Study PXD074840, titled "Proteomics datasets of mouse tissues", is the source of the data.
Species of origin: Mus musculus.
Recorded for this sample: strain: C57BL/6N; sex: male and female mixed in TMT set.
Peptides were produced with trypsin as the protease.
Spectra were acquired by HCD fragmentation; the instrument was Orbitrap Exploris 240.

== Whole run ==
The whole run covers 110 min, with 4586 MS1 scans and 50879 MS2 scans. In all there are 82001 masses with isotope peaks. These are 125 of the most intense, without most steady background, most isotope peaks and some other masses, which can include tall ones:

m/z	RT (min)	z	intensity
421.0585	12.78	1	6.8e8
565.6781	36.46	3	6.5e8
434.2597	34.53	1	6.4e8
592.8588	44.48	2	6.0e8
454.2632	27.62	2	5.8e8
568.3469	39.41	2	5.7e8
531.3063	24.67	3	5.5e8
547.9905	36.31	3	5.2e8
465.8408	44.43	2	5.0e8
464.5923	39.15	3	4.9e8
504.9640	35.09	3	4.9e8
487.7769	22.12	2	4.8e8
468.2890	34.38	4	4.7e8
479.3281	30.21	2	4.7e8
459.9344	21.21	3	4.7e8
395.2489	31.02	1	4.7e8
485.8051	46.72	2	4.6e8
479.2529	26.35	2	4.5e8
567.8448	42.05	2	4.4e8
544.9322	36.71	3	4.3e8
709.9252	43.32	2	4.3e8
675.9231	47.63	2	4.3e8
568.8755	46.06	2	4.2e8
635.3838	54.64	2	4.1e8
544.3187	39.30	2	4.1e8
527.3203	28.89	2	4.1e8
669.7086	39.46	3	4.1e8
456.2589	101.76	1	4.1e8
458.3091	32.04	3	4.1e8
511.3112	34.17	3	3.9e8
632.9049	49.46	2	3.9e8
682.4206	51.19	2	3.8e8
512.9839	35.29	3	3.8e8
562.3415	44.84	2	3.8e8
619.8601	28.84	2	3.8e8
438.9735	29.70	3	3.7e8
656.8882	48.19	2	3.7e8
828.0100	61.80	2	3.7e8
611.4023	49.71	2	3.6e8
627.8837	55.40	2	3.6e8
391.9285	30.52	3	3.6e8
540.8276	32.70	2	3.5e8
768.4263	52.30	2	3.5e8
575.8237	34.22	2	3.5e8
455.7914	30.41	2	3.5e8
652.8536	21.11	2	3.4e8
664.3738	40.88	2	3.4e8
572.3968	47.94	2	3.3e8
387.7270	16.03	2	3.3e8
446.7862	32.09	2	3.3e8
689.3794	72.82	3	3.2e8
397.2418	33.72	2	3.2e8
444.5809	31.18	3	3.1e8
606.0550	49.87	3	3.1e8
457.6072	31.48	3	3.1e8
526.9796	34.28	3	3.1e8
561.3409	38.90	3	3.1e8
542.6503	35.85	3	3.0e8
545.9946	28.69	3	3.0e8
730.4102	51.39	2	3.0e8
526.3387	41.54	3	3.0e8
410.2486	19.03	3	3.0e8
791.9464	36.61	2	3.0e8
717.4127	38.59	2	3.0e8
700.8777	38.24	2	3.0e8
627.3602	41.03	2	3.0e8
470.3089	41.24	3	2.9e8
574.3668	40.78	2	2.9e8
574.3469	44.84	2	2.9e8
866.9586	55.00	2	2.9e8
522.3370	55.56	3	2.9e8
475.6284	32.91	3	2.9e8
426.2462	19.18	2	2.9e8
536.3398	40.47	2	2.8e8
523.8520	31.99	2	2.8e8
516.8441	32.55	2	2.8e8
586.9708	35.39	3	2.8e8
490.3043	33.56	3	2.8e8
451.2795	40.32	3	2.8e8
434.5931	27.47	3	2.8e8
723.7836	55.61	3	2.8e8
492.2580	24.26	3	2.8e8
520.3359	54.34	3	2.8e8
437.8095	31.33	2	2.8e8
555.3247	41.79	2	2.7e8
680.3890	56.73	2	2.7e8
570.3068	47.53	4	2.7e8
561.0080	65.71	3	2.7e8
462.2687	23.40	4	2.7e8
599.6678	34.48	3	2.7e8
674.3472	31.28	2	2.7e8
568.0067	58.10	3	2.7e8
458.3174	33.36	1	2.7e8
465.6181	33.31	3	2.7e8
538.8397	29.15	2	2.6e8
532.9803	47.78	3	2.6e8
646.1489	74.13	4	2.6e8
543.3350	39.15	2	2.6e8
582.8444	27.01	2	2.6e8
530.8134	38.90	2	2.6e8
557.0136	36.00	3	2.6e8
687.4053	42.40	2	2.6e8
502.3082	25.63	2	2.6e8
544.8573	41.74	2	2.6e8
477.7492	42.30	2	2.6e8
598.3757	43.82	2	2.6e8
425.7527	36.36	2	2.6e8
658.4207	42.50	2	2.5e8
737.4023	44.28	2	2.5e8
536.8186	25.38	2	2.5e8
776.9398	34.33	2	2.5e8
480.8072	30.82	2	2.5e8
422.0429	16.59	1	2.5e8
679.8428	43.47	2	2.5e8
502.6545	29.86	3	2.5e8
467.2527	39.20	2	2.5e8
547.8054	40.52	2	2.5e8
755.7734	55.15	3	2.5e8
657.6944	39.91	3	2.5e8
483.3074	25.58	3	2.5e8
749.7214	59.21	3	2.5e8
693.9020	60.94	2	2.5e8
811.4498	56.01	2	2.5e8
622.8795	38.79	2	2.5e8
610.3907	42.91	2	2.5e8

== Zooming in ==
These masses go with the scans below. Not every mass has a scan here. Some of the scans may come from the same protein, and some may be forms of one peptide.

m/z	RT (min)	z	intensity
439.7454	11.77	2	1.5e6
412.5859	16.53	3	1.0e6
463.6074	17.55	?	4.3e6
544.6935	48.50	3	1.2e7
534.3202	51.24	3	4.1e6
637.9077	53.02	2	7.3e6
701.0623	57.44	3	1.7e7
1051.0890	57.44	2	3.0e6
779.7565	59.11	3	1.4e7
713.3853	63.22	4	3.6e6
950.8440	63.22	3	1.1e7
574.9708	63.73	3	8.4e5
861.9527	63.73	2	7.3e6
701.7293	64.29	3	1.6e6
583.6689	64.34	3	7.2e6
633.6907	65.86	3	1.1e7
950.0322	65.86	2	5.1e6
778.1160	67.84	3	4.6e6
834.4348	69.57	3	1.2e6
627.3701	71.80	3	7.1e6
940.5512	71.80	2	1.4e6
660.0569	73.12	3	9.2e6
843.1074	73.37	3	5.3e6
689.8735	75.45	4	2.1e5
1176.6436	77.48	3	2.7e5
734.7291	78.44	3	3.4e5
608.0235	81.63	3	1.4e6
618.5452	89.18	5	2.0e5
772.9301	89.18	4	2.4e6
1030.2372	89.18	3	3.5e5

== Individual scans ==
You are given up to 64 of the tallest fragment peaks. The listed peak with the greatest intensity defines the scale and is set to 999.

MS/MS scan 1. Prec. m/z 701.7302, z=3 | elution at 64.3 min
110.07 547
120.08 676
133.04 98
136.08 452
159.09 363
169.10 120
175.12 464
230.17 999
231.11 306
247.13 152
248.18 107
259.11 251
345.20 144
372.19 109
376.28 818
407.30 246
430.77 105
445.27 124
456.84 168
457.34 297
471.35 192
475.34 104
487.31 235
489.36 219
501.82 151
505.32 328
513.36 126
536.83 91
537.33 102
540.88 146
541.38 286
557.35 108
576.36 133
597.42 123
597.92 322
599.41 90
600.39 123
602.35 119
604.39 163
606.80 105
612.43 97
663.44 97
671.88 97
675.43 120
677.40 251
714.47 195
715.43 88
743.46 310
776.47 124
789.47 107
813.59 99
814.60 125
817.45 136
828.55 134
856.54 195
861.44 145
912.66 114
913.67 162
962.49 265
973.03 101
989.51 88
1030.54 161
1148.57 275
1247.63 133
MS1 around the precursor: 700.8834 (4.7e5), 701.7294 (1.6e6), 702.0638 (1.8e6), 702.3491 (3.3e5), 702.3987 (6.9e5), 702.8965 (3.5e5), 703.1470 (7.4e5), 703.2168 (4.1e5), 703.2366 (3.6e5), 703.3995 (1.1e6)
Ranked matches:
  K(tmt)LQSGLVWTNC(cam)WLIR (prob. 90%)
From: 2-aminomuconic semialdehyde dehydrogenase (Aldh8a1, Q8BH00)
Annotation: imm C(cam) at 133.04; imm W at 159.09; y1 at 175.12; tag ion at 230.17; b2 at 471.35; b3 at 599.41; b5 at 743.46; a6 at 828.55; b6 at 856.54; y6 at 861.44; y7 at 962.49; y8 at 1148.57; y9 at 1247.63

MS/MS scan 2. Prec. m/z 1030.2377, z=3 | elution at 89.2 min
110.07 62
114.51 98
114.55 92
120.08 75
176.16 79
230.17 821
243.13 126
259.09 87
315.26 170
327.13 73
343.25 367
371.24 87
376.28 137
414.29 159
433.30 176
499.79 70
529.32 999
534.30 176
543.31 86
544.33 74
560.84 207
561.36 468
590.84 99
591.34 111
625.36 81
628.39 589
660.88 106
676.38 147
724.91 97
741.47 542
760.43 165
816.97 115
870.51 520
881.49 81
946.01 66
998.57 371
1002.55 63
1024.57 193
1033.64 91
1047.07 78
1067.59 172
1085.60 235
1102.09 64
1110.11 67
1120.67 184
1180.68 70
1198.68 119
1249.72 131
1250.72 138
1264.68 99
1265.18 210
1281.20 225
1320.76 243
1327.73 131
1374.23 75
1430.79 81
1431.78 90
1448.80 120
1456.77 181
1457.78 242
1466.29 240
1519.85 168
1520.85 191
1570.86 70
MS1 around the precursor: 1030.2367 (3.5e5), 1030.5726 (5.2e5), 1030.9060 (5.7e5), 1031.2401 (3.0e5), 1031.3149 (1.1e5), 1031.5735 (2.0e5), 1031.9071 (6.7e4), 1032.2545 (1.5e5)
Ranked matches:
  (tmt)-LADVLEQSLEELAQAESK(tmt)DQGK(tmt) (prob. 99%)
From: 2-aminomuconic semialdehyde dehydrogenase (Aldh8a1, Q8BH00)
Annotation: tag ion at 230.17; internal LE at 243.13; internal EE at 259.09; a1 at 315.26; b1 at 343.25; y1 at 376.28; b2 at 414.29; y2 at 433.30; b3 at 529.32; y3-17 at 544.33; y6^2+ at 560.84; y3 at 561.36; y7^2+ at 625.36; b4 at 628.39; y8^2+ at 660.88; y4 at 676.38; y9^2+ at 724.91; b5 at 741.47; y10^2+ at 760.43; y11^2+ at 816.97; b6 at 870.51; y12^2+ at 881.49; y13^2+ at 946.01; b7 at 998.57; y14^2+ at 1002.55; p-17^3+ at 1024.57; y5 at 1033.64; b8-18 at 1067.59; b8 at 1085.60; y16^2+ at 1110.11; y6 at 1120.67; b9-18 at 1180.68; b9 at 1198.68; y7 at 1249.72; y7 13C at 1250.72; b19^2+ at 1264.68; b19^2+ 13C at 1265.18; y8 at 1320.76; b10 at 1327.73; y9-17 at 1431.78; y9 at 1448.80; b11 at 1456.77; b11 13C at 1457.78; y10 at 1519.85; y10 13C at 1520.85

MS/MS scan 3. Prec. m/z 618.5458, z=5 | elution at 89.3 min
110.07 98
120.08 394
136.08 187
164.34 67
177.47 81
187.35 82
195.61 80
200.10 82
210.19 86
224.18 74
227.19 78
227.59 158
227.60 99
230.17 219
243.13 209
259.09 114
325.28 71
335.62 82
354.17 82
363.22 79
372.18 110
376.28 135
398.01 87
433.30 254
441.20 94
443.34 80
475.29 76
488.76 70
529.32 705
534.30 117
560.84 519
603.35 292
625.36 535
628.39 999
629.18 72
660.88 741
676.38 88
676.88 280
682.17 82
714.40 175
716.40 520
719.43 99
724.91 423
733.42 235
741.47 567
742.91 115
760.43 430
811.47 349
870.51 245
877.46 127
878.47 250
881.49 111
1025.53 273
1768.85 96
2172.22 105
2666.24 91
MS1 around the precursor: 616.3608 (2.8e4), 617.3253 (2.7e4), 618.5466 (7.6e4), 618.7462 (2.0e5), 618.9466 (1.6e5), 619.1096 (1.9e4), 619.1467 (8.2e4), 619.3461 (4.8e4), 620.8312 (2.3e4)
The same neutral mass as scan 2, in a different charge state and at about the same time. The peaks in common include that scan's y2, y4, y6^2+, y7^2+, y8^2+, y9^2+, y10^2+ and y12^2+.
Ranked matches:
  (tmt)-LADVLEQSLEELAQAESK(tmt)DQGK(tmt) (prob. 99%)
From: 2-aminomuconic semialdehyde dehydrogenase (Aldh8a1, Q8BH00)
Annotation: internal AQ at 200.10; tag ion at 230.17; internal LE at 243.13; internal EE at 259.09; internal LEE-18 at 354.17; internal LEE at 372.18; y1 at 376.28; y2 at 433.30; b3 at 529.32; y6^2+ at 560.84; y7^2+ at 625.36; b4 at 628.39; y8^2+ at 660.88; y4 at 676.38; y9-17^2+ at 716.40; y9^2+ at 724.91; b5 at 741.47; y10^2+ at 760.43; b6 at 870.51; y12^2+ at 881.49

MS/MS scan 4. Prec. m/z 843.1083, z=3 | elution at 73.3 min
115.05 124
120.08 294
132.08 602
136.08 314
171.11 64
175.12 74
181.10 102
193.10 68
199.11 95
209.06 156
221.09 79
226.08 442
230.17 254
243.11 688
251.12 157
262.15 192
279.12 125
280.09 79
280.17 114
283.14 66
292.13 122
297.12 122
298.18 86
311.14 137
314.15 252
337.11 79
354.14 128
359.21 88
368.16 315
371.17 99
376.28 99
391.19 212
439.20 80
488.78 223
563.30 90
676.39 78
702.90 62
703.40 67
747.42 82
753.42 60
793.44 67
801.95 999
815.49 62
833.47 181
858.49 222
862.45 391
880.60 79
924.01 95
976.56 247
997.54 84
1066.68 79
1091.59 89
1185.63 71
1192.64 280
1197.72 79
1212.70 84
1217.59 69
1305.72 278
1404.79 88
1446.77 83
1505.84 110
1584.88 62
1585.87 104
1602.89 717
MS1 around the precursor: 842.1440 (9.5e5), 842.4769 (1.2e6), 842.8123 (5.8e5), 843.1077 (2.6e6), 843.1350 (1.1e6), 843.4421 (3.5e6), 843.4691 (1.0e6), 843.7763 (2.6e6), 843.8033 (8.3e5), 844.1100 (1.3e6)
Ranked matches:
  NQAGYFMLPTVITDIK(tmt)DESR (prob. 99%)
From: 2-aminomuconic semialdehyde dehydrogenase (Aldh8a1, Q8BH00)
Annotation: imm F at 120.08; imm Y at 136.08; internal PT-28 at 171.11; y1 at 175.12; internal PT-18 at 181.10; internal GY-28 at 193.10; internal PT at 199.11; internal GY at 221.09; b2-17 at 226.08; tag ion at 230.17; b2 at 243.11; internal FM-28 at 251.12; y2 at 262.15; internal FM at 279.12; internal PTV-18 at 280.17; internal YF-28 at 283.14; internal AGY at 292.13; b3-17 at 297.12; internal PTV at 298.18; internal YF at 311.14; b3 at 314.15; b4-17 at 354.14; internal GYF at 368.16; b4 at 371.17; y3 at 391.19; internal AGYF at 439.20; y6^2+ at 488.78; y10^2+ at 702.90; y10^2+ 13C at 703.40; y11^2+ at 753.42; y12^2+ at 801.95; y13^2+ at 858.49; y14^2+ at 924.01; y6 at 976.56; y15^2+ at 997.54; y7 at 1091.59; y8 at 1192.64; y9 at 1305.72; y10 at 1404.79; y11 at 1505.84; y12-18 at 1584.88; y12-17 at 1585.87; y12 at 1602.89

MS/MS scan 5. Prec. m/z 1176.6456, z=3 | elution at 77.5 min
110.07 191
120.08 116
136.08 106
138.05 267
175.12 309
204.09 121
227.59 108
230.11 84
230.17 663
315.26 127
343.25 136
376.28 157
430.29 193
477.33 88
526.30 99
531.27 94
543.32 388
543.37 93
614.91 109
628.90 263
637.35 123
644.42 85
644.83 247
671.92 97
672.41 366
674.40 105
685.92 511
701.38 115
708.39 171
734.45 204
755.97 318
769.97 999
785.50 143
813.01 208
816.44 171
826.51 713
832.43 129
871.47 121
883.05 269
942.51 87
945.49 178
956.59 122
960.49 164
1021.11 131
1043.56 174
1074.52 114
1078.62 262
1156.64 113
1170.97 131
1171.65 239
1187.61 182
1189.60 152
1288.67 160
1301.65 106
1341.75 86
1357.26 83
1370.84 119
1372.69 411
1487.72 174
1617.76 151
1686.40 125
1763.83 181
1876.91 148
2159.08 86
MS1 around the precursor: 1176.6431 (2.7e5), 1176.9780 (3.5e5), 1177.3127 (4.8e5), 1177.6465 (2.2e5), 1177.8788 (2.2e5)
Ranked matches:
  (tmt)-LSLELGGK(tmt)NPAIIFEDANLEEC(cam)IPATVR (prob. 99%)
From: 2-aminomuconic semialdehyde dehydrogenase (Aldh8a1, Q8BH00)
Annotation: imm F at 120.08; y1 at 175.12; tag ion at 230.17; a1 at 315.26; b1 at 343.25; b2 at 430.29; y5-17 at 526.30; y5 at 543.32; b3 at 543.37; b8^2+ at 628.90; a4 at 644.42; b4 at 672.41; b9^2+ at 685.92; b10^2+ at 734.45; b11^2+ at 769.97; b5 at 785.50; y7 at 816.44; b12^2+ at 826.51; b13^2+ at 883.05; y8 at 945.49; b14^2+ at 956.59; b15^2+ at 1021.11; y9 at 1074.52; b16^2+ at 1078.62; p-17^3+ at 1170.97; y10 at 1187.61; y11 at 1301.65; b9 at 1370.84; y12 at 1372.69; y13 at 1487.72; y15 at 1763.83; y16 at 1876.91

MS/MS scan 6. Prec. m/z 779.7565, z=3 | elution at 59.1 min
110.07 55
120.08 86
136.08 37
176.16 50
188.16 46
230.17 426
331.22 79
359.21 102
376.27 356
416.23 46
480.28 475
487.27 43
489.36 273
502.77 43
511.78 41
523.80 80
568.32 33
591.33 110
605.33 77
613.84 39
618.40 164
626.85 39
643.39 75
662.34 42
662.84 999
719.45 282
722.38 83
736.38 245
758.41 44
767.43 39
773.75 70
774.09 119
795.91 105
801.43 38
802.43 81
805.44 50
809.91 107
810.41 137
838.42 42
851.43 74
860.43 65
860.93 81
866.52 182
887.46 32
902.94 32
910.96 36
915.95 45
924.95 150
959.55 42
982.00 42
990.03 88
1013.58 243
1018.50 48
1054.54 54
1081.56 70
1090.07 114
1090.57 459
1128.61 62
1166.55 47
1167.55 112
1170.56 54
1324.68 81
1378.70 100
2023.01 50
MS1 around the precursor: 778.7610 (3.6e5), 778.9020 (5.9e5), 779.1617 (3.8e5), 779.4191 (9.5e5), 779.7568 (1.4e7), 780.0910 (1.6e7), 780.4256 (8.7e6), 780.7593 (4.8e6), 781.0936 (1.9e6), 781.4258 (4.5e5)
Ranked matches:
  (tmt)-EGAK(tmt)DSYDFFTEIK(tmt) (prob. 99%)
From: 2-aminomuconic semialdehyde dehydrogenase (Aldh8a1, Q8BH00)
Annotation: imm F at 120.08; imm Y at 136.08; tag ion at 230.17; a1 at 331.22; b1 at 359.21; y1 at 376.27; b2 at 416.23; b5^2+ at 480.28; b3 at 487.27; y2 at 489.36; b6^2+ at 523.80; b7^2+ at 605.33; y3 at 618.40; b8^2+ at 662.84; y4 at 719.45; b9^2+ at 736.38; p-18^3+ at 773.75; p-17^3+ at 774.09; b10^2+ at 809.91; b10^2+ 13C at 810.41; b11-18^2+ at 851.43; b11^2+ at 860.43; b11^2+ 13C at 860.93; y5 at 866.52; b12-18^2+ at 915.95; b12^2+ at 924.95; b5 at 959.55; y13^2+ at 990.03; y6 at 1013.58; y7 at 1128.61; b8 at 1324.68; y9 at 1378.70

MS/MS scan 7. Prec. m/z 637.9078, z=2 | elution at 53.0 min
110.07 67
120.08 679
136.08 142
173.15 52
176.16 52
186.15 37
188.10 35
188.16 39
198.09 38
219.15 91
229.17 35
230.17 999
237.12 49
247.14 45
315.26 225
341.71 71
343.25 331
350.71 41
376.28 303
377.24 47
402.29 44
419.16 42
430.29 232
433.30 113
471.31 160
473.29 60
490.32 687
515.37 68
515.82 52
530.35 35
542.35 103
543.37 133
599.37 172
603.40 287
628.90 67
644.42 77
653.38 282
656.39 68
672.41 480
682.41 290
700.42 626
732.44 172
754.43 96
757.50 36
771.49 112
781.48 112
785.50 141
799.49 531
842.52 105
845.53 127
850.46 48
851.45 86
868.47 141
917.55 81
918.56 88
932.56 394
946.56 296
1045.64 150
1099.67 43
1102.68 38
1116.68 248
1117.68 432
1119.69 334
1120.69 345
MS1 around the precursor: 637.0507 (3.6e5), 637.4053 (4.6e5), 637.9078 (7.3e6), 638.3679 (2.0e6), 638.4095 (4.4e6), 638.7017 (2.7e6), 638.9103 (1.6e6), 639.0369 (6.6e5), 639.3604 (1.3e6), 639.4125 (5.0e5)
Relative to scan 5, this peptide measures about 2253.11 Da lighter. The peaks in common include scan 5's b1, b2, b3, b4 and b5.
Ranked matches:
  (tmt)-LSLELGGK(tmt) (prob. 99%)
From: 2-aminomuconic semialdehyde dehydrogenase (Aldh8a1, Q8BH00)
Annotation: tag ion at 230.17; a1 at 315.26; b1 at 343.25; y1 at 376.28; a2 at 402.29; b2 at 430.29; y2 at 433.30; y3-17 at 473.29; y3 at 490.32; a3 at 515.37; b3 at 543.37; y4 at 603.40; p-18^2+ at 628.90; a4 at 644.42; b4 at 672.41; y5 at 732.44; a5 at 757.50; b5 at 785.50; b6 at 842.52; y6 at 845.53; y7 at 932.56
Probable second peptide in the scan: (tmt)-LQAGTVFVNTYNK(tmt) [z=3] - b2 at 471.31; b3 at 542.35; b4 at 599.37; y3 at 653.38; b5 at 700.42; y4 at 754.43; b6 at 799.49; y5 at 868.47; b7 at 946.56

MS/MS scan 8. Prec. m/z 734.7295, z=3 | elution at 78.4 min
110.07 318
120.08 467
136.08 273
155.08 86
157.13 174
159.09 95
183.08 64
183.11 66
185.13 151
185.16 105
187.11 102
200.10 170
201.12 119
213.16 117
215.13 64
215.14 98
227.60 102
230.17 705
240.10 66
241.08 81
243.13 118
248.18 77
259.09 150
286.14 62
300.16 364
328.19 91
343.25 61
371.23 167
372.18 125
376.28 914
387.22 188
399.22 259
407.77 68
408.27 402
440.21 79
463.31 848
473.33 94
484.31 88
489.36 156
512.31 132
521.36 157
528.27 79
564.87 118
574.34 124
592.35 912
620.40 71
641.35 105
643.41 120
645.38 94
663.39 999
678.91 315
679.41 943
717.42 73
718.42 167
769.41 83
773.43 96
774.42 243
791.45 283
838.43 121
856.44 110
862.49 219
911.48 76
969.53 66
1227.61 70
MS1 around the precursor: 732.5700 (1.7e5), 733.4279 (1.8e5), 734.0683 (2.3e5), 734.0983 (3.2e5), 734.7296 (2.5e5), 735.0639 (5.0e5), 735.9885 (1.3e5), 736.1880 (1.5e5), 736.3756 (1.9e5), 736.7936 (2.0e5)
Ranked matches:
  LADVLEQSLEELAQAESK(tmt) (prob. 99%)
From: 2-aminomuconic semialdehyde dehydrogenase (Aldh8a1, Q8BH00)
Annotation: a2 at 157.13; internal SL-18 at 183.11; b2 at 185.13; internal VL-28 at 185.16; internal AQ at 200.10; internal SL at 201.12; internal VL at 213.16; internal LE-28 at 215.14; tag ion at 230.17; internal EE-18 at 241.08; internal LE at 243.13; internal EE at 259.09; internal ADV at 286.14; b3 at 300.16; internal DVL at 328.19; a4 at 371.23; internal LEE at 372.18; y1 at 376.28; y5-18^2+ at 387.22; b4 at 399.22; y2 at 463.31; a5 at 484.31; b5 at 512.31; y3-18 at 574.34; y3 at 592.35; b6 at 641.35; y4-18 at 645.38; y4 at 663.39; b7 at 769.41; y5-18 at 773.43; y5-17 at 774.42; y5 at 791.45; b8-18 at 838.43; b8 at 856.44; y6 at 862.49; b9 at 969.53; b11 at 1227.61

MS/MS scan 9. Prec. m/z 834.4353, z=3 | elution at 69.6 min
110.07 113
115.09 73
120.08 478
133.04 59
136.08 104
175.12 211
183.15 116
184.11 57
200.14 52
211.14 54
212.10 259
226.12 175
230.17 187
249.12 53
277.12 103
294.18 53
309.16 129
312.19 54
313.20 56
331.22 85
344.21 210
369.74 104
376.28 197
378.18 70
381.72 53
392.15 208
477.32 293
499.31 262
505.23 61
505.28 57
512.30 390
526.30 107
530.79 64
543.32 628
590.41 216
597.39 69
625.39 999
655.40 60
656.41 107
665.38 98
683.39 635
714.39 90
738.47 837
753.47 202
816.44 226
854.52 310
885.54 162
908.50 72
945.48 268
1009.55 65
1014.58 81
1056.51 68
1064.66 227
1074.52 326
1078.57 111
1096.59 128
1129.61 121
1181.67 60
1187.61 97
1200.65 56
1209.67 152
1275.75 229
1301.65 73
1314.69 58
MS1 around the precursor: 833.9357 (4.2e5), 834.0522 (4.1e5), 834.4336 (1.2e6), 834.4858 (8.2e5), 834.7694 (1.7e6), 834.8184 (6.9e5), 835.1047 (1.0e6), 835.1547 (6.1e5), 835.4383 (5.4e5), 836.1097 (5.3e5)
Relative to scan 5, this peptide measures about 1026.63 Da lighter. Recurring here: scan 5's y1, y5, y7, y8, y9, y10 and y11. Moved by the same mass: that scan's b9 to 344.21 (b1 here).
Ranked matches:
  (tmt)-NPAIIFEDANLEEC(cam)IPATVR (prob. 99%)
From: 2-aminomuconic semialdehyde dehydrogenase (Aldh8a1, Q8BH00)
Annotation: imm F at 120.08; imm C(cam) at 133.04; y1 at 175.12; internal IP-28 at 183.15; internal IP at 211.14; tag ion at 230.17; internal FE-28 at 249.12; internal FE at 277.12; b1 at 344.21; internal FED at 392.15; internal IFED at 505.23; b3 at 512.30; y5-17 at 526.30; y5 at 543.32; a4 at 597.39; b4 at 625.39; y6 at 656.41; b5 at 738.47; y7 at 816.44; b6 at 885.54; y8 at 945.48; b7 at 1014.58; y9-18 at 1056.51; y9 at 1074.52; b8 at 1129.61; y10 at 1187.61; b9 at 1200.65; y11 at 1301.65; b10 at 1314.69

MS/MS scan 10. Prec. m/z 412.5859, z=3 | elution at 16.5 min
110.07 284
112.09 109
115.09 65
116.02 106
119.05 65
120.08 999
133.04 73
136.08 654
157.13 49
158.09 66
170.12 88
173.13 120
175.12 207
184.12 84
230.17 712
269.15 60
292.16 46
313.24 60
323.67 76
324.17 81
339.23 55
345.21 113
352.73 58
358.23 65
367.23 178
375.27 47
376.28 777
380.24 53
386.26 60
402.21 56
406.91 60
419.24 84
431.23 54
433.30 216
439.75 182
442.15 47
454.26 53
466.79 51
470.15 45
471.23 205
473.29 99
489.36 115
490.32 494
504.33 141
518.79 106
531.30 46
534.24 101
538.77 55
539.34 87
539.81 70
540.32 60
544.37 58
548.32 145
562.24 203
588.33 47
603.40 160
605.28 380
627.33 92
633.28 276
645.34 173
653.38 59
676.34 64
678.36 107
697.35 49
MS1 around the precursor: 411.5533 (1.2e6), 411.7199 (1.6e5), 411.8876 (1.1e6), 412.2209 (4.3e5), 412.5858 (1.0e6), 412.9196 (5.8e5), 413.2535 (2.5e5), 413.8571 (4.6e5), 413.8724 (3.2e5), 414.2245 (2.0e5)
Ranked matches:
  RFVEATRK(tmt) (prob. 60%)
  other (prob. 40%)
From: 2-aminomuconic semialdehyde dehydrogenase (Aldh8a1, Q8BH00), if the peptide is right
Annotation: imm R-17 at 112.09; imm F at 120.08; tag ion at 230.17; y4^2+ at 352.73; y1 at 376.28; p-17^3+ at 406.91; y6^2+ at 466.79; y7^2+ at 540.32

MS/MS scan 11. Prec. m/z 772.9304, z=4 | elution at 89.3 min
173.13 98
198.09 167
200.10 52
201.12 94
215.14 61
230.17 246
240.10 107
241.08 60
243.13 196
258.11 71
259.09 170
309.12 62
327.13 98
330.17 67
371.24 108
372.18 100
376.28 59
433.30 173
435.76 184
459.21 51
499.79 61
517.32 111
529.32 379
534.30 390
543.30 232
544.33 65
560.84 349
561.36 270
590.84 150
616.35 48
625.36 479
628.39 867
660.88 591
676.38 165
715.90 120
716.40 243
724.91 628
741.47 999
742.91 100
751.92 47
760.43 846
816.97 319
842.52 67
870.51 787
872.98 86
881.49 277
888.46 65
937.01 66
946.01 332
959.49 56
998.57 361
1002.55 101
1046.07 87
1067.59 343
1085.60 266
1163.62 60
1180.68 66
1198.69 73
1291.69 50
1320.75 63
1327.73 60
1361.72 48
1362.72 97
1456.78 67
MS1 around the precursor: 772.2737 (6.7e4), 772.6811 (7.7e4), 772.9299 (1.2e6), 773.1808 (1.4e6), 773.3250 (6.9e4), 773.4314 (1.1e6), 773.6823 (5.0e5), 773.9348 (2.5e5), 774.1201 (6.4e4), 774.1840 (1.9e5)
Same neutral mass as scan 3, in a different charge state and at about the same time. Shared peaks include scan 3's y2, y4, y6^2+, y7^2+, y8^2+, y9^2+, y10^2+ and y12^2+.
Ranked matches:
  (tmt)-LADVLEQSLEELAQAESK(tmt)DQGK(tmt) (prob. 99%)
From: 2-aminomuconic semialdehyde dehydrogenase (Aldh8a1, Q8BH00)
Annotation: internal SL-28 at 173.13; internal AQ at 200.10; internal SL at 201.12; internal LE-28 at 215.14; tag ion at 230.17; internal EQ-18 at 240.10; internal EE-18 at 241.08; internal LE at 243.13; internal EQ at 258.11; internal EE at 259.09; internal SLE at 330.17; internal LEE at 372.18; y1 at 376.28; y2 at 433.30; internal SLEE at 459.21; y5^2+ at 517.32; b3 at 529.32; y3-17 at 544.33; y6^2+ at 560.84; y3 at 561.36; y7-18^2+ at 616.35; y7^2+ at 625.36; b4 at 628.39; y8^2+ at 660.88; y4 at 676.38; y9-18^2+ at 715.90; y9-17^2+ at 716.40; y9^2+ at 724.91; b5 at 741.47; y10-17^2+ at 751.92; y10^2+ at 760.43; y11^2+ at 816.97; a6 at 842.52; b6 at 870.51; y12-17^2+ at 872.98; y12^2+ at 881.49; y13-18^2+ at 937.01; y13^2+ at 946.01; b7 at 998.57; y14^2+ at 1002.55; y15^2+ at 1046.07; b8-18 at 1067.59; b8 at 1085.60; b9-18 at 1180.68; b9 at 1198.69; y8 at 1320.75; b10 at 1327.73; b11 at 1456.78

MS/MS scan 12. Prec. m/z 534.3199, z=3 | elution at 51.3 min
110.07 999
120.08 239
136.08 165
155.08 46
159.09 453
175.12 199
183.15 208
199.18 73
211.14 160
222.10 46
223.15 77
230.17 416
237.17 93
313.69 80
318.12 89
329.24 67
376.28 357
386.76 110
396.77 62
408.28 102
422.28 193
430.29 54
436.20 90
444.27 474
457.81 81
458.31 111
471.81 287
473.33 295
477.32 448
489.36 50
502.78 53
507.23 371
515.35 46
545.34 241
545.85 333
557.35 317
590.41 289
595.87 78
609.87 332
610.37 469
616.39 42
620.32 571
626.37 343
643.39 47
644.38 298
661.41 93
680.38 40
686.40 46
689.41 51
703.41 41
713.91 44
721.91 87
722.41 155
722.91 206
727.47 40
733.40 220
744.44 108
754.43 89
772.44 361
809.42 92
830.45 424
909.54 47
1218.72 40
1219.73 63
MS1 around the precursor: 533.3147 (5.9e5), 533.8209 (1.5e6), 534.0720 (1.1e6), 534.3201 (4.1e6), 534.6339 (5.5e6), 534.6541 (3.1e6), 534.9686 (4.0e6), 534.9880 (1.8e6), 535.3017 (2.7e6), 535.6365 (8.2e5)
Ranked matches:
  (tmt)-SIYSEFLK(tmt)R (prob. 90%)
From: 2-aminomuconic semialdehyde dehydrogenase (Aldh8a1, Q8BH00)
Annotation: imm F at 120.08; imm Y at 136.08; y1 at 175.12; tag ion at 230.17; y4^2+ at 396.77; b2 at 430.29; y2-17 at 515.35; b4 at 680.38; b5 at 809.42
Probable second peptide in the scan: (tmt)-VDLSQPLIATC(cam)R [z=3] - y3 at 436.20; b2 at 444.27; y4 at 507.23; b3 at 557.35; y5 at 620.32; b4 at 644.38; y6 at 733.40; b5 at 772.44; y7 at 830.45

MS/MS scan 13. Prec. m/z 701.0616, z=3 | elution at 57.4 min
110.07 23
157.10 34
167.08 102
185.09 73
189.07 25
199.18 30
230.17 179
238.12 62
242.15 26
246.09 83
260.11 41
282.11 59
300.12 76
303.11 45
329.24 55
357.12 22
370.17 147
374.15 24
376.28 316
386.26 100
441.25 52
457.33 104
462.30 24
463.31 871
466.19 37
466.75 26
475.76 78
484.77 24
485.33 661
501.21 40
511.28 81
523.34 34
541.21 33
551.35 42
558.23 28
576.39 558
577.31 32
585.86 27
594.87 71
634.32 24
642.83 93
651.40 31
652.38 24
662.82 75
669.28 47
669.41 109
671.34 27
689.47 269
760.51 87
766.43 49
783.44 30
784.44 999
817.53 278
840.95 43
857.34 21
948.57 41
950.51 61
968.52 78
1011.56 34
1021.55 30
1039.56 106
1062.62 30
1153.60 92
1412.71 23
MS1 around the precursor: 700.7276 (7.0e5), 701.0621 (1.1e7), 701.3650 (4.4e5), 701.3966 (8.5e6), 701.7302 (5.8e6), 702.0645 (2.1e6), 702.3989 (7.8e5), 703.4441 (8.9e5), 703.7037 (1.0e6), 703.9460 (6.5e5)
Ranked matches:
  (tmt)-VGVPSDPSANMGALISK(tmt) (prob. 99%)
From: 2-aminomuconic semialdehyde dehydrogenase (Aldh8a1, Q8BH00)
Annotation: internal GV at 157.10; internal PS-18 at 167.08; internal PS at 185.09; internal MG at 189.07; tag ion at 230.17; internal GAL at 242.15; internal NM at 246.09; internal MGA at 260.11; internal PSD-18 at 282.11; internal PSD at 300.12; internal NMG at 303.11; b1 at 329.24; internal PSAN at 370.17; internal ANMG at 374.15; y1 at 376.28; b2 at 386.26; a3 at 457.33; y2 at 463.31; b3 at 485.33; internal PSANM at 501.21; internal PSANMG at 558.23; y3 at 576.39; b5-18 at 651.40; b5 at 669.41; y4 at 689.47; y5 at 760.51; b6-18 at 766.43; b6 at 784.44; y6 at 817.53; y7 at 948.57; b8-18 at 950.51; b8 at 968.52; a9 at 1011.56; b9-18 at 1021.55; b9 at 1039.56; y8 at 1062.62; b10 at 1153.60; b13 at 1412.71

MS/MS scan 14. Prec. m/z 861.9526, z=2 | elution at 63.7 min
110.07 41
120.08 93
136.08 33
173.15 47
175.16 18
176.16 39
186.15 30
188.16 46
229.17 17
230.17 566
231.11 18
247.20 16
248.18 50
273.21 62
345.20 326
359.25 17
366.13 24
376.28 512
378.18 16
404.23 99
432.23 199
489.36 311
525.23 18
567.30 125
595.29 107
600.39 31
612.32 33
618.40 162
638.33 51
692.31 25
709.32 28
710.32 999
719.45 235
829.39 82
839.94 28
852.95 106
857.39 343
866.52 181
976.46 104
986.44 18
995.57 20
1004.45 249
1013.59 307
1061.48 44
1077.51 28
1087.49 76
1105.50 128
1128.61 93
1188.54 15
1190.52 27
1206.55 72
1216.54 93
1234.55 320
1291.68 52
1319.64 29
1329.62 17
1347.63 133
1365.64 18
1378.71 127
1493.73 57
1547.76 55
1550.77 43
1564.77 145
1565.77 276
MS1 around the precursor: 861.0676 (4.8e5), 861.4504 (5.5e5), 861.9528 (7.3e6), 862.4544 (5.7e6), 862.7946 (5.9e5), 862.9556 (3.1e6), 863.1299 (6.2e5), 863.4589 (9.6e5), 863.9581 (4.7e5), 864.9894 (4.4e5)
Against scan 6, this peptide measures about 614.36 Da lighter. The peaks in common include that scan's y1, y2, y3, y4, y5, y6, y7 and y9. Moved by the same mass: scan 6's b5 to 345.20 (b1 here), b8 to 710.32 (b4 here).
Ranked matches:
  (tmt)-DSYDFFTEIK(tmt) (prob. 99%)
From: 2-aminomuconic semialdehyde dehydrogenase (Aldh8a1, Q8BH00)
Annotation: imm F at 120.08; imm Y at 136.08; tag ion at 230.17; b1 at 345.20; y1-17 at 359.25; internal SYD at 366.13; y1 at 376.28; a2 at 404.23; b2 at 432.23; y2 at 489.36; internal FFTE at 525.23; a3 at 567.30; b3 at 595.29; y3-18 at 600.39; y3 at 618.40; b4-18 at 692.31; b4 at 710.32; y4 at 719.45; a5 at 829.39; p-18^2+ at 852.95; b5 at 857.39; y5 at 866.52; a6 at 976.46; b6-18 at 986.44; y6-18 at 995.57; b6 at 1004.45; y6 at 1013.59; a7 at 1077.51; b7-18 at 1087.49; b7 at 1105.50; y7 at 1128.61; a8 at 1206.55; b8-18 at 1216.54; b8 at 1234.55; y8 at 1291.68; a9 at 1319.64; b9-18 at 1329.62; b9 at 1347.63; y9 at 1378.71

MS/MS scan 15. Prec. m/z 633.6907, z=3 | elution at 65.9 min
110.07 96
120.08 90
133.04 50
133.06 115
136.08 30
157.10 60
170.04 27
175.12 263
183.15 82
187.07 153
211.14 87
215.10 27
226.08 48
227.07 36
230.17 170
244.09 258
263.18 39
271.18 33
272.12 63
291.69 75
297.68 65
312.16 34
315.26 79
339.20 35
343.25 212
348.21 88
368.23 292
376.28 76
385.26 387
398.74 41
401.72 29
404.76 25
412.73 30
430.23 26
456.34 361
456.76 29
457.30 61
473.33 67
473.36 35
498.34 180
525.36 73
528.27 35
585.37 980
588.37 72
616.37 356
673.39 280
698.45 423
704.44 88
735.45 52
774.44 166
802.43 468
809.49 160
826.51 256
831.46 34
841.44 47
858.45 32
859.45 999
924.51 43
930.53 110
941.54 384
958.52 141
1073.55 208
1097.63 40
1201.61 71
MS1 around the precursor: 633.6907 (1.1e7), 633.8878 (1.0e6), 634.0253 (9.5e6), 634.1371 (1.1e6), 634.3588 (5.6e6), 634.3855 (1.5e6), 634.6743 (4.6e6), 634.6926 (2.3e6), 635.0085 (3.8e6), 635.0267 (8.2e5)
Ranked matches:
  (tmt)-ILC(cam)GEGVDQLSLPLR (prob. 99%)
From: 2-aminomuconic semialdehyde dehydrogenase (Aldh8a1, Q8BH00)
Annotation: imm C(cam) at 133.04; internal GV at 157.10; y1 at 175.12; internal LP-28 at 183.15; internal GE at 187.07; internal LP at 211.14; internal VD at 215.10; tag ion at 230.17; internal DQ at 244.09; y2-17 at 271.18; internal GVD at 272.12; a1 at 315.26; b1 at 343.25; y3-17 at 368.23; y3 at 385.26; y7-18^2+ at 404.76; b2 at 456.34; y4 at 498.34; y5 at 585.37; a3 at 588.37; b3 at 616.37; b4 at 673.39; y6 at 698.45; a5 at 774.44; b5 at 802.43; y7-17 at 809.49; y7 at 826.51; a6 at 831.46; b6-18 at 841.44; b6 at 859.45; y8-17 at 924.51; a7 at 930.53; y8 at 941.54; b7 at 958.52; b8 at 1073.55; y10 at 1097.63; b9 at 1201.61

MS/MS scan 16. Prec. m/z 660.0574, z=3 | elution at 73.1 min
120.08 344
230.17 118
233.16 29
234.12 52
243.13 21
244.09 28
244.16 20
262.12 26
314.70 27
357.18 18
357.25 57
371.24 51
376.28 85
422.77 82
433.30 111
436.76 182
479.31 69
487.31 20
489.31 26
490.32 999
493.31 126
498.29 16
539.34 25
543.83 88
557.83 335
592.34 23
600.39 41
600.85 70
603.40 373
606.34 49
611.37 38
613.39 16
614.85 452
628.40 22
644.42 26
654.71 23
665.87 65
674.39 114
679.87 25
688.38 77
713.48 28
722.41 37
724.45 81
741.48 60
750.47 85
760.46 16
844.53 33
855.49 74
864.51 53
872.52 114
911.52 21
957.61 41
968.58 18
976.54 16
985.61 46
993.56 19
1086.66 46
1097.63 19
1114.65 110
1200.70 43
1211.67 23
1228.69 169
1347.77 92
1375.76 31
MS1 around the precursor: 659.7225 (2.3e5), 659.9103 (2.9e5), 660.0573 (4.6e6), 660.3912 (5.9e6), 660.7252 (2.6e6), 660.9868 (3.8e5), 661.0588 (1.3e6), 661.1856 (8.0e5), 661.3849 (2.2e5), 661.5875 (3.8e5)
Ranked matches:
  (tmt)-RELLMLENFIGGK(tmt) (prob. 99%)
From: 2-aminomuconic semialdehyde dehydrogenase (Aldh8a1, Q8BH00)
Annotation: imm F at 120.08; tag ion at 230.17; internal NF-28 at 234.12; internal EL at 243.13; internal EN at 244.09; internal NF at 262.12; b3^2+ at 314.70; internal LEN at 357.18; b4^2+ at 371.24; y1 at 376.28; y2 at 433.30; b5^2+ at 436.76; y3 at 490.32; b6^2+ at 493.31; b2-17 at 498.29; b7^2+ at 557.83; y4 at 603.40; b8-17^2+ at 606.34; b3-17 at 611.37; b8^2+ at 614.85; b3 at 628.40; b9-17^2+ at 679.87; b9^2+ at 688.38; a4 at 713.48; b4-17 at 724.45; b4 at 741.48; y5 at 750.47; a5 at 844.53; b5-17 at 855.49; y6 at 864.51; b5 at 872.52; a6 at 957.61; b6-17 at 968.58; y7-17 at 976.54; b6 at 985.61; y7 at 993.56; a7 at 1086.66; b7-17 at 1097.63; b7 at 1114.65; a8 at 1200.70; b8-17 at 1211.67; b8 at 1228.69; a9 at 1347.77; b9 at 1375.76

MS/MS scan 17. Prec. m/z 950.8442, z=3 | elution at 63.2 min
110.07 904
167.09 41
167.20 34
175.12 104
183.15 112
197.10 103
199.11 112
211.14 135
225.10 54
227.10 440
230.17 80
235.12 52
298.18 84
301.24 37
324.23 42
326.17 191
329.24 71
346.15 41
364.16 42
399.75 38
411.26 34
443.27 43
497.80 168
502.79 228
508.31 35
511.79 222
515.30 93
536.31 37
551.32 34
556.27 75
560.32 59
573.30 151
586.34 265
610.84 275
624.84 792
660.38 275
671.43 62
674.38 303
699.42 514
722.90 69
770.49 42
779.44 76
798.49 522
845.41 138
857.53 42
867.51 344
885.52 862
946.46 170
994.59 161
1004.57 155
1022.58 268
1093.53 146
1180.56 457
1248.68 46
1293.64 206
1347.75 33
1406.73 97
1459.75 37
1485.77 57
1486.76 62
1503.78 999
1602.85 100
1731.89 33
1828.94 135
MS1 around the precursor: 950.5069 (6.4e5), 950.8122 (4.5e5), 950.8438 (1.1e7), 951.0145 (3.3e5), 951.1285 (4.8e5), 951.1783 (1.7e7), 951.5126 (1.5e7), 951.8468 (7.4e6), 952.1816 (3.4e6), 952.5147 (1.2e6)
Ranked matches:
  (tmt)-VGEALVSHPEVPLISFTGSQPTAER (prob. 99%)
From: 2-aminomuconic semialdehyde dehydrogenase (Aldh8a1, Q8BH00)
Annotation: imm H at 110.07; y1 at 175.12; internal PL-28 at 183.15; internal SH-28 at 197.10; internal PT at 199.11; internal PL at 211.14; internal SH at 225.10; internal PE at 227.10; tag ion at 230.17; internal HP at 235.12; a1 at 301.24; internal PLI at 324.23; internal PEV at 326.17; b1 at 329.24; internal HPE-18 at 346.15; internal HPE at 364.16; internal PLIS at 411.26; b8-18^2+ at 502.79; b8^2+ at 511.79; b3 at 515.30; internal PEVPL at 536.31; b9-18^2+ at 551.32; y5-17 at 556.27; b9^2+ at 560.32; y5 at 573.30; b4 at 586.34; b10^2+ at 624.84; a5 at 671.43; b11^2+ at 674.38; b5 at 699.42; b12^2+ at 722.90; a6 at 770.49; b13^2+ at 779.44; b6 at 798.49; y8 at 845.41; a7 at 857.53; b7-18 at 867.51; b7 at 885.52; y9 at 946.46; a8 at 994.59; b8-18 at 1004.57; b8 at 1022.58; y10 at 1093.53; y11 at 1180.56; b10 at 1248.68; y12 at 1293.64; b11 at 1347.75; y13 at 1406.73; y14-18 at 1485.77; y14-17 at 1486.76; y14 at 1503.78; y15 at 1602.85; y16 at 1731.89; y17 at 1828.94

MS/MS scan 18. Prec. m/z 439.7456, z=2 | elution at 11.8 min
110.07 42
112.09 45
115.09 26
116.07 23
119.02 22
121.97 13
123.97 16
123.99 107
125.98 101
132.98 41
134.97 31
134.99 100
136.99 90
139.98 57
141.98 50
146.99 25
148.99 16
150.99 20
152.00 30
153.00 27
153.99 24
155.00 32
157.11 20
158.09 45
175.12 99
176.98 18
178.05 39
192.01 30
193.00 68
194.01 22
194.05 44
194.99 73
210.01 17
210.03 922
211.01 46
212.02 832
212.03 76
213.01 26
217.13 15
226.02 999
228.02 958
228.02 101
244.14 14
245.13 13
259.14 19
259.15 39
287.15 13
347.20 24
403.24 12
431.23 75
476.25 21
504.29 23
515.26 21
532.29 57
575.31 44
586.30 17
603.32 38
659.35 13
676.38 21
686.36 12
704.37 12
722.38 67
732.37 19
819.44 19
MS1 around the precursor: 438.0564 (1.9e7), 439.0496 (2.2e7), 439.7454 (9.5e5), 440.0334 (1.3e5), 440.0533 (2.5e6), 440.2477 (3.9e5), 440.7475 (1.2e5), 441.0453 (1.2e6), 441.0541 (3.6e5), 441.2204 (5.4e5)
Ranked matches:
  RFVEATR (prob. 90%)
From: 2-aminomuconic semialdehyde dehydrogenase (Aldh8a1, Q8BH00)
Annotation: imm R-17 at 112.09; y1-18 at 157.11; y1-17 at 158.09; y1 at 175.12; y2-17 at 259.14; b2-17 at 287.15; y3 at 347.20; b3 at 403.24; p-17^2+ at 431.23; y4 at 476.25; a4 at 504.29; b4-17 at 515.26; b4 at 532.29; y5 at 575.31; b5-17 at 586.30; b5 at 603.32; a6 at 676.38; b6-18 at 686.36; b6 at 704.37; y6 at 722.38

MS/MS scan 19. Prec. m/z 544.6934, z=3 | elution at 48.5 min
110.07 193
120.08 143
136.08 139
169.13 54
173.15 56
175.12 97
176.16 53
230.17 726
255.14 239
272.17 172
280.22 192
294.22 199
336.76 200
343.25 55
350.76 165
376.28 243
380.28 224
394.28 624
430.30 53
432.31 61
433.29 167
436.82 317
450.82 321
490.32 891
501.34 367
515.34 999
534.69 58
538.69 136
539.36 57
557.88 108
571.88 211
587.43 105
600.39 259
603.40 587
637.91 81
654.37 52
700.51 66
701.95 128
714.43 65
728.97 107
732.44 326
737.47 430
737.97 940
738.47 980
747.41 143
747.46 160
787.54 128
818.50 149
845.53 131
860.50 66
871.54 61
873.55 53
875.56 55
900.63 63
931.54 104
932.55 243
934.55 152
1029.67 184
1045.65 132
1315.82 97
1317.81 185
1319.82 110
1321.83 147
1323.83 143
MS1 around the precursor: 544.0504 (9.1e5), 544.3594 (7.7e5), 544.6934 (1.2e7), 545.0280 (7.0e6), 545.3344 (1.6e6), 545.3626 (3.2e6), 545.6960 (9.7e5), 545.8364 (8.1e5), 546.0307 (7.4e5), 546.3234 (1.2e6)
Relative to scan 7, the neutral mass is about 357.26 Da heavier. The peaks in common include that scan's y1, y2, y3, y4, y5 and y6. Moved by the same mass: that scan's b1 to 700.51 (b2 here), b2 to 787.54 (b3 here), b3 to 900.63 (b4 here), b4 to 1029.67 (b5 here).
Ranked matches:
  (tmt)-K(tmt)LSLELGGK(tmt) (prob. 99%)
From: 2-aminomuconic semialdehyde dehydrogenase (Aldh8a1, Q8BH00)
Annotation: tag ion at 230.17; b1^2+ at 294.22; b2^2+ at 350.76; y1 at 376.28; b3^2+ at 394.28; y2 at 433.29; b4^2+ at 450.82; y3 at 490.32; b5^2+ at 515.34; p-18^3+ at 538.69; b6^2+ at 571.88; b1 at 587.43; b7^2+ at 600.39; y4 at 603.40; b2 at 700.51; y5-18 at 714.43; y5 at 732.44; b3 at 787.54; y6 at 845.53; b4 at 900.63; b5 at 1029.67; y8 at 1045.65

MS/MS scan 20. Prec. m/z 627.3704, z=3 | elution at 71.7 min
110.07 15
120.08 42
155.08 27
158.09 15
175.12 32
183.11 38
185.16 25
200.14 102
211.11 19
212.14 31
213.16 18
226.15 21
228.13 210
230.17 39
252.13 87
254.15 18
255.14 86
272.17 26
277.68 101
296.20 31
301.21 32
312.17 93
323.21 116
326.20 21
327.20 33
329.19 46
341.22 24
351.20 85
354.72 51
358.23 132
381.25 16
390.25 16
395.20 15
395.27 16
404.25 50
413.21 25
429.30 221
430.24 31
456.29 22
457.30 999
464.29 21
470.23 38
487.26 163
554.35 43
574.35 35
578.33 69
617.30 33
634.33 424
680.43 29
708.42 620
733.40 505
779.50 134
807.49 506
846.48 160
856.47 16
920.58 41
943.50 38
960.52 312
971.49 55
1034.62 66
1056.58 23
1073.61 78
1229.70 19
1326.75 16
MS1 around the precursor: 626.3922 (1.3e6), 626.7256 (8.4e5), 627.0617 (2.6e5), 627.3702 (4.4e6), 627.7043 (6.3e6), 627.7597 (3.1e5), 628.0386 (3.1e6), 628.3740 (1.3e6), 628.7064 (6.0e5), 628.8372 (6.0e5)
Ranked matches:
  (tmt)-AGVPPGVINIVFGTGPR (prob. 99%)
From: 2-aminomuconic semialdehyde dehydrogenase (Aldh8a1, Q8BH00)
Annotation: imm F at 120.08; internal PG at 155.08; y1-17 at 158.09; y1 at 175.12; internal VI-28 at 185.16; internal IN-28 at 200.14; internal VI at 213.16; internal IN at 228.13; tag ion at 230.17; internal PPG at 252.13; internal GVP at 254.15; y2-17 at 255.14; y2 at 272.17; b1 at 301.21; y3-17 at 312.17; internal VIN at 327.20; y3 at 329.19; internal INI at 341.22; internal GVPP at 351.20; b2 at 358.23; y4-17 at 413.21; a3 at 429.30; y4 at 430.24; b3 at 457.30; internal PPGVI at 464.29; y5-17 at 470.23; y5 at 487.26; b4 at 554.35; y11-17^2+ at 578.33; y6-17 at 617.30; y6 at 634.33; a6 at 680.43; b6 at 708.42; y7 at 733.40; a7 at 779.50; b7 at 807.49; y8 at 846.48; b8 at 920.58; y9-17 at 943.50; y9 at 960.52; b9 at 1034.62; y10-17 at 1056.58; y10 at 1073.61; y12 at 1229.70; y13 at 1326.75

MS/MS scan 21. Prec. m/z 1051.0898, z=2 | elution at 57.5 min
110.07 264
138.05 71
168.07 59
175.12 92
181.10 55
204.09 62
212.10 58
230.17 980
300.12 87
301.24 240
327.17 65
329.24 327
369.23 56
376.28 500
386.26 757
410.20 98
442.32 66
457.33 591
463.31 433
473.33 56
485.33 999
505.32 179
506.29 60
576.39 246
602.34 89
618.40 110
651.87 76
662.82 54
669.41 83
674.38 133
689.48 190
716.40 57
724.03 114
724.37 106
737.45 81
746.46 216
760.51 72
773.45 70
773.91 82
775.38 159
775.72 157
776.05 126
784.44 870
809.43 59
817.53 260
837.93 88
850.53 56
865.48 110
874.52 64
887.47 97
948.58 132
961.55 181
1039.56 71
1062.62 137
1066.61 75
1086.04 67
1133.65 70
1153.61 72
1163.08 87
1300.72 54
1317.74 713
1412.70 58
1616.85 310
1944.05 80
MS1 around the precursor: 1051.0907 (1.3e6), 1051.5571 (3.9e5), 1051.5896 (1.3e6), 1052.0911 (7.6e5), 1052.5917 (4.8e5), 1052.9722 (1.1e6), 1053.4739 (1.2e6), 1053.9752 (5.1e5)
The same neutral mass as scan 13, at another charge and at about the same time. Shared peaks include scan 13's y1, y2, y3, y4, y5, y6, y7 and y8.
Ranked matches:
  (tmt)-VGVPSDPSANMGALISK(tmt) (prob. 99%)
From: 2-aminomuconic semialdehyde dehydrogenase (Aldh8a1, Q8BH00)
Annotation: tag ion at 230.17; internal PSD at 300.12; a1 at 301.24; b1 at 329.24; y1 at 376.28; b2 at 386.26; a3 at 457.33; y2 at 463.31; b3 at 485.33; y3 at 576.39; y10-17^2+ at 602.34; b5 at 669.41; y4 at 689.48; y5 at 760.51; b6 at 784.44; y6 at 817.53; y7 at 948.58; b9 at 1039.56; y8 at 1062.62; y9 at 1133.65; b10 at 1153.61; y11-17 at 1300.72; y11 at 1317.74; b13 at 1412.70; y14 at 1616.85
Probable second peptide in the scan: (tmt)-VISHAISEHVEDAGVHSGDATLMLPTQTISQGAIEK(tmt) [z=4] - b2 at 442.32; y2 at 505.32; y3 at 618.40; b5 at 737.45; y5 at 746.46; b6 at 850.53; y6 at 874.52; y7 at 961.55; b8 at 1066.61

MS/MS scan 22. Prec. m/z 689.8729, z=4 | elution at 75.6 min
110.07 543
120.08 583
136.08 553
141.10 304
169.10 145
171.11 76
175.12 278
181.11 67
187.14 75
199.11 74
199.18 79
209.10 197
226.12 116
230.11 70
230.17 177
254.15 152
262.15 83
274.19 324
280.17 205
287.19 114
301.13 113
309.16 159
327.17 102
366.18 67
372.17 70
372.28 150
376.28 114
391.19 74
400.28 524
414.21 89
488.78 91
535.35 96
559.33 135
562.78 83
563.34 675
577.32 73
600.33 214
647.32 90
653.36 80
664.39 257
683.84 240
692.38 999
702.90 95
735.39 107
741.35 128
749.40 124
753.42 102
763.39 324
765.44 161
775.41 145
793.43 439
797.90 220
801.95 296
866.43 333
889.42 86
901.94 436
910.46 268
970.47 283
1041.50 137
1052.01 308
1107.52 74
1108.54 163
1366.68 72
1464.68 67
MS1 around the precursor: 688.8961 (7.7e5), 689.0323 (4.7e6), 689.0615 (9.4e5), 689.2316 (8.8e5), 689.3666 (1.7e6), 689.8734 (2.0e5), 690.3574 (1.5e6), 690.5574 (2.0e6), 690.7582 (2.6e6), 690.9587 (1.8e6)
Relative to scan 4, this peptide measures about 229.16 Da heavier. Recurring here: that scan's y1, y2, y3, y6^2+, y10^2+, y11^2+ and y12^2+. Moved by the same mass: scan 4's b4 to 600.33.
Ranked matches:
  (tmt)-NQAGYFMLPTVITDIK(tmt)DESR (prob. 99%)
From: 2-aminomuconic semialdehyde dehydrogenase (Aldh8a1, Q8BH00)
Annotation: imm F at 120.08; imm Y at 136.08; y1 at 175.12; tag ion at 230.17; y2 at 262.15; y3 at 391.19; y6^2+ at 488.78; b4 at 600.33; y9^2+ at 653.36; y10^2+ at 702.90; a5 at 735.39; y11^2+ at 753.42; b5 at 763.39; y12-17^2+ at 793.43; y12^2+ at 801.95; b6 at 910.46; b7 at 1041.50
Probable second peptide in the scan: (tmt)-GIYETPAGTILYHAHLDIEAFTMDREVR [z=5] - y2 at 274.19; b2 at 400.28; y4 at 559.33; b3 at 563.34; b4 at 692.38; y11 at 1366.68

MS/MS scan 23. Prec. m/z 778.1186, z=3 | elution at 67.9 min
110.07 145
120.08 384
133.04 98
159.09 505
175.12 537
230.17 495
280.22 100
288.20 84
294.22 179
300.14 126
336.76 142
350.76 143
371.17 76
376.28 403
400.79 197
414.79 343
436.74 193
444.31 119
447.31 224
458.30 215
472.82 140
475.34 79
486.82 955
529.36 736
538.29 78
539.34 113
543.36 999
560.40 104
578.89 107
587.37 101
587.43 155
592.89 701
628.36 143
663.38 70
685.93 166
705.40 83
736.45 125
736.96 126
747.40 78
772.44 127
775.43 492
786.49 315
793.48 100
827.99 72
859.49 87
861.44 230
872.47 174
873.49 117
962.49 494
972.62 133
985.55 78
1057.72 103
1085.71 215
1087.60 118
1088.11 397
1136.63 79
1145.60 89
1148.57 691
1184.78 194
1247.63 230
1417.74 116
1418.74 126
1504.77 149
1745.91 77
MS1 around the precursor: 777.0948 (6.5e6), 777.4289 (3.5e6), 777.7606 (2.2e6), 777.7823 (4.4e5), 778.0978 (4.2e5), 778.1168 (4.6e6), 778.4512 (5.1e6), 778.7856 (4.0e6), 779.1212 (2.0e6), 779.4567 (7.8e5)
Compared with scan 1, this peptide measures about 229.17 Da heavier. The peaks in common include that scan's y1, y6, y7, y8 and y9. Moved by the same mass: scan 1's b5 to 972.62, b6 to 1085.71.
Ranked matches:
  (tmt)-K(tmt)LQSGLVWTNC(cam)WLIR (prob. 99%)
From: 2-aminomuconic semialdehyde dehydrogenase (Aldh8a1, Q8BH00)
Annotation: imm C(cam) at 133.04; imm W at 159.09; y1 at 175.12; tag ion at 230.17; y2 at 288.20; b1^2+ at 294.22; b2^2+ at 350.76; b3^2+ at 414.79; b4^2+ at 458.30; b5^2+ at 486.82; b6^2+ at 543.36; y4 at 587.37; b1 at 587.43; b7^2+ at 592.89; b8^2+ at 685.93; b9^2+ at 736.45; b9^2+ 13C at 736.96; y5 at 747.40; p-17^3+ at 772.44; b10^2+ at 793.48; y6 at 861.44; b11^2+ at 873.49; y7 at 962.49; b5 at 972.62; a6 at 1057.72; b6 at 1085.71; y8 at 1148.57; b7 at 1184.78; y9 at 1247.63; y11 at 1417.74; y11 13C at 1418.74; y12 at 1504.77; y14 at 1745.91

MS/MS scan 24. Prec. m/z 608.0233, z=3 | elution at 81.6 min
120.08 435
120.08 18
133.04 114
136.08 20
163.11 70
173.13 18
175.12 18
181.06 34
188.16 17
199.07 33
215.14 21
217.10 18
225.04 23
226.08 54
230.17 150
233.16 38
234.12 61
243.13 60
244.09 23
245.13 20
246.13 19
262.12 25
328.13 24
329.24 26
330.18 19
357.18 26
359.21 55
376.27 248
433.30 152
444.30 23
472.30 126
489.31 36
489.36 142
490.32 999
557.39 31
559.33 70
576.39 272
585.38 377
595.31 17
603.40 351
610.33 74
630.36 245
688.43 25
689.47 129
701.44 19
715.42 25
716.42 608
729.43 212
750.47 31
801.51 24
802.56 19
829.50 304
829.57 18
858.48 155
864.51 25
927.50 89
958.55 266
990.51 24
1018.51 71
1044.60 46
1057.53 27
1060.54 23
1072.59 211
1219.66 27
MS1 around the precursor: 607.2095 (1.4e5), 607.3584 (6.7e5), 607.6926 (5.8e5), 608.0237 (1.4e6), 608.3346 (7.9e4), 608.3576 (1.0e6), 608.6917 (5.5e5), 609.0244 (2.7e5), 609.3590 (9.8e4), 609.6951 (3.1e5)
Relative to scan 16, this peptide measures about 156.10 Da lighter. Shared peaks include that scan's y1, y2, y3, y4, y5 and y6. Shifted by that mass: that scan's b3 to 472.30 (b2 here), b4 to 585.38 (b3 here), b5 to 716.42 (b4 here), b6 to 829.50 (b5 here), b7 to 958.55 (b6 here).
Ranked matches:
  (tmt)-ELLMLENFIGGK(tmt) (prob. 99%)
From: 2-aminomuconic semialdehyde dehydrogenase (Aldh8a1, Q8BH00)
Annotation: imm F at 120.08; internal LE-28 at 215.14; internal EN-18 at 226.08; tag ion at 230.17; internal NF-28 at 234.12; internal LE at 243.13; internal EN at 244.09; internal LM at 245.13; internal NF at 262.12; internal LEN at 357.18; b1 at 359.21; y1 at 376.27; y2 at 433.30; a2 at 444.30; b2 at 472.30; y3 at 490.32; a3 at 557.39; b3 at 585.38; y4 at 603.40; y9-18^2+ at 610.33; a4 at 688.43; b4 at 716.42; y5 at 750.47; a5 at 801.51; b5 at 829.50; y6 at 864.51; b6 at 958.55; a7 at 1044.60; b7 at 1072.59; b8 at 1219.66

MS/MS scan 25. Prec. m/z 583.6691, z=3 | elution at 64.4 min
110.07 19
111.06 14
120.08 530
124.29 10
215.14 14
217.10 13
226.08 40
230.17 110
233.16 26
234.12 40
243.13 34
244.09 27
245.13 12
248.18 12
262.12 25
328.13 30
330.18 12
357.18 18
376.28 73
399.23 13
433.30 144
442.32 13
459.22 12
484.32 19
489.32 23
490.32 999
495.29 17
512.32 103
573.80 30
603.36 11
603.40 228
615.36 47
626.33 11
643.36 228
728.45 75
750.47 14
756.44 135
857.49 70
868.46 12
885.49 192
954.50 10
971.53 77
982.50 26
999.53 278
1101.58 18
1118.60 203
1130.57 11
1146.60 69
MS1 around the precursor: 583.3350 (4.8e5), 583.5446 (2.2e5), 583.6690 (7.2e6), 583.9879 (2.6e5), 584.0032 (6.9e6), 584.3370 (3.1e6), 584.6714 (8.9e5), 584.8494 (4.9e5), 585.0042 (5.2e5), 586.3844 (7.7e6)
Against scan 16, this peptide measures about 229.16 Da lighter. Recurring here: scan 16's y1, y2, y3, y4 and y5. Shifted by that mass: that scan's b3 to 399.23, b4 to 512.32, b5 to 643.36, b6 to 756.44, b7 to 885.49.
Ranked matches:
  RELLMLENFIGGK(tmt) (prob. 99%)
From: 2-aminomuconic semialdehyde dehydrogenase (Aldh8a1, Q8BH00)
Annotation: imm F at 120.08; internal EL-28 at 215.14; internal EN-18 at 226.08; tag ion at 230.17; internal NF-28 at 234.12; internal EL at 243.13; internal EN at 244.09; internal LM at 245.13; internal NF at 262.12; internal LEN at 357.18; y1 at 376.28; b3 at 399.23; y2 at 433.30; a4 at 484.32; y3 at 490.32; b4-17 at 495.29; b4 at 512.32; b9^2+ at 573.80; y4 at 603.40; a5 at 615.36; b5-17 at 626.33; b5 at 643.36; a6 at 728.45; y5 at 750.47; b6 at 756.44; a7 at 857.49; b7-17 at 868.46; b7 at 885.49; a8 at 971.53; b8-17 at 982.50; b8 at 999.53; a9 at 1118.60; b9 at 1146.60

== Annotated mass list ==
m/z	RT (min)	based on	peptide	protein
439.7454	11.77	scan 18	RFVEATR	Aldh8a1
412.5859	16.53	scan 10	RFVEATRK(tmt) (uncertain)	Aldh8a1, if the peptide is right
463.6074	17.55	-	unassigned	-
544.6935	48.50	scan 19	(tmt)-K(tmt)LSLELGGK(tmt)	Aldh8a1
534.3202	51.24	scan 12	(tmt)-SIYSEFLK(tmt)R	Aldh8a1
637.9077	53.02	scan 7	(tmt)-LSLELGGK(tmt)	Aldh8a1
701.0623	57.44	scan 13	(tmt)-VGVPSDPSANMGALISK(tmt)	Aldh8a1
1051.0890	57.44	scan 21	(tmt)-VGVPSDPSANMGALISK(tmt)	Aldh8a1
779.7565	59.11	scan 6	(tmt)-EGAK(tmt)DSYDFFTEIK(tmt)	Aldh8a1
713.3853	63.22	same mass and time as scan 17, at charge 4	(tmt)-VGEALVSHPEVPLISFTGSQPTAER	Aldh8a1
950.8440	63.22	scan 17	(tmt)-VGEALVSHPEVPLISFTGSQPTAER	Aldh8a1
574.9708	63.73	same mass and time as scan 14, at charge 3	(tmt)-DSYDFFTEIK(tmt)	Aldh8a1
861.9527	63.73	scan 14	(tmt)-DSYDFFTEIK(tmt)	Aldh8a1
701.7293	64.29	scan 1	K(tmt)LQSGLVWTNC(cam)WLIR	Aldh8a1
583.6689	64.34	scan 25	RELLMLENFIGGK(tmt)	Aldh8a1
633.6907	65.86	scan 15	(tmt)-ILC(cam)GEGVDQLSLPLR	Aldh8a1
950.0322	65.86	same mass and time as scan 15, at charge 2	(tmt)-ILC(cam)GEGVDQLSLPLR	Aldh8a1
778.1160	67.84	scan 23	(tmt)-K(tmt)LQSGLVWTNC(cam)WLIR	Aldh8a1
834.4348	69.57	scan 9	(tmt)-NPAIIFEDANLEEC(cam)IPATVR	Aldh8a1
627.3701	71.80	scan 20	(tmt)-AGVPPGVINIVFGTGPR	Aldh8a1
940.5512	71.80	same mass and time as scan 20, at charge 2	(tmt)-AGVPPGVINIVFGTGPR	Aldh8a1
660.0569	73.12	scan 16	(tmt)-RELLMLENFIGGK(tmt)	Aldh8a1
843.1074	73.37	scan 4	NQAGYFMLPTVITDIK(tmt)DESR	Aldh8a1
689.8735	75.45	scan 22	(tmt)-NQAGYFMLPTVITDIK(tmt)DESR	Aldh8a1
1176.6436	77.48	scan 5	(tmt)-LSLELGGK(tmt)NPAIIFEDANLEEC(cam)IPATVR	Aldh8a1
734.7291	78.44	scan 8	LADVLEQSLEELAQAESK(tmt)	Aldh8a1
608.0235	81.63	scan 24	(tmt)-ELLMLENFIGGK(tmt)	Aldh8a1
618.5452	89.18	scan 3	(tmt)-LADVLEQSLEELAQAESK(tmt)DQGK(tmt)	Aldh8a1
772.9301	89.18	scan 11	(tmt)-LADVLEQSLEELAQAESK(tmt)DQGK(tmt)	Aldh8a1
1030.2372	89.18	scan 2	(tmt)-LADVLEQSLEELAQAESK(tmt)DQGK(tmt)	Aldh8a1

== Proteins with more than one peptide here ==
- Scans 1, 2, 3, 4, 5, 6, 7, 8, 9, 11, 12, 13, 14, 15, 16, 17, 18, 19, 20, 21, 22, 23, 24 and 25: 18 peptides of 2-aminomuconic semialdehyde dehydrogenase (Aldh8a1, Q8BH00). These scans cover residues 5-17, 76-97, 197-238, 249-277, 298-312, 316-332, 352-386, 437-451 and 468-481 of its 487 residues. Scan 10 may belong here too.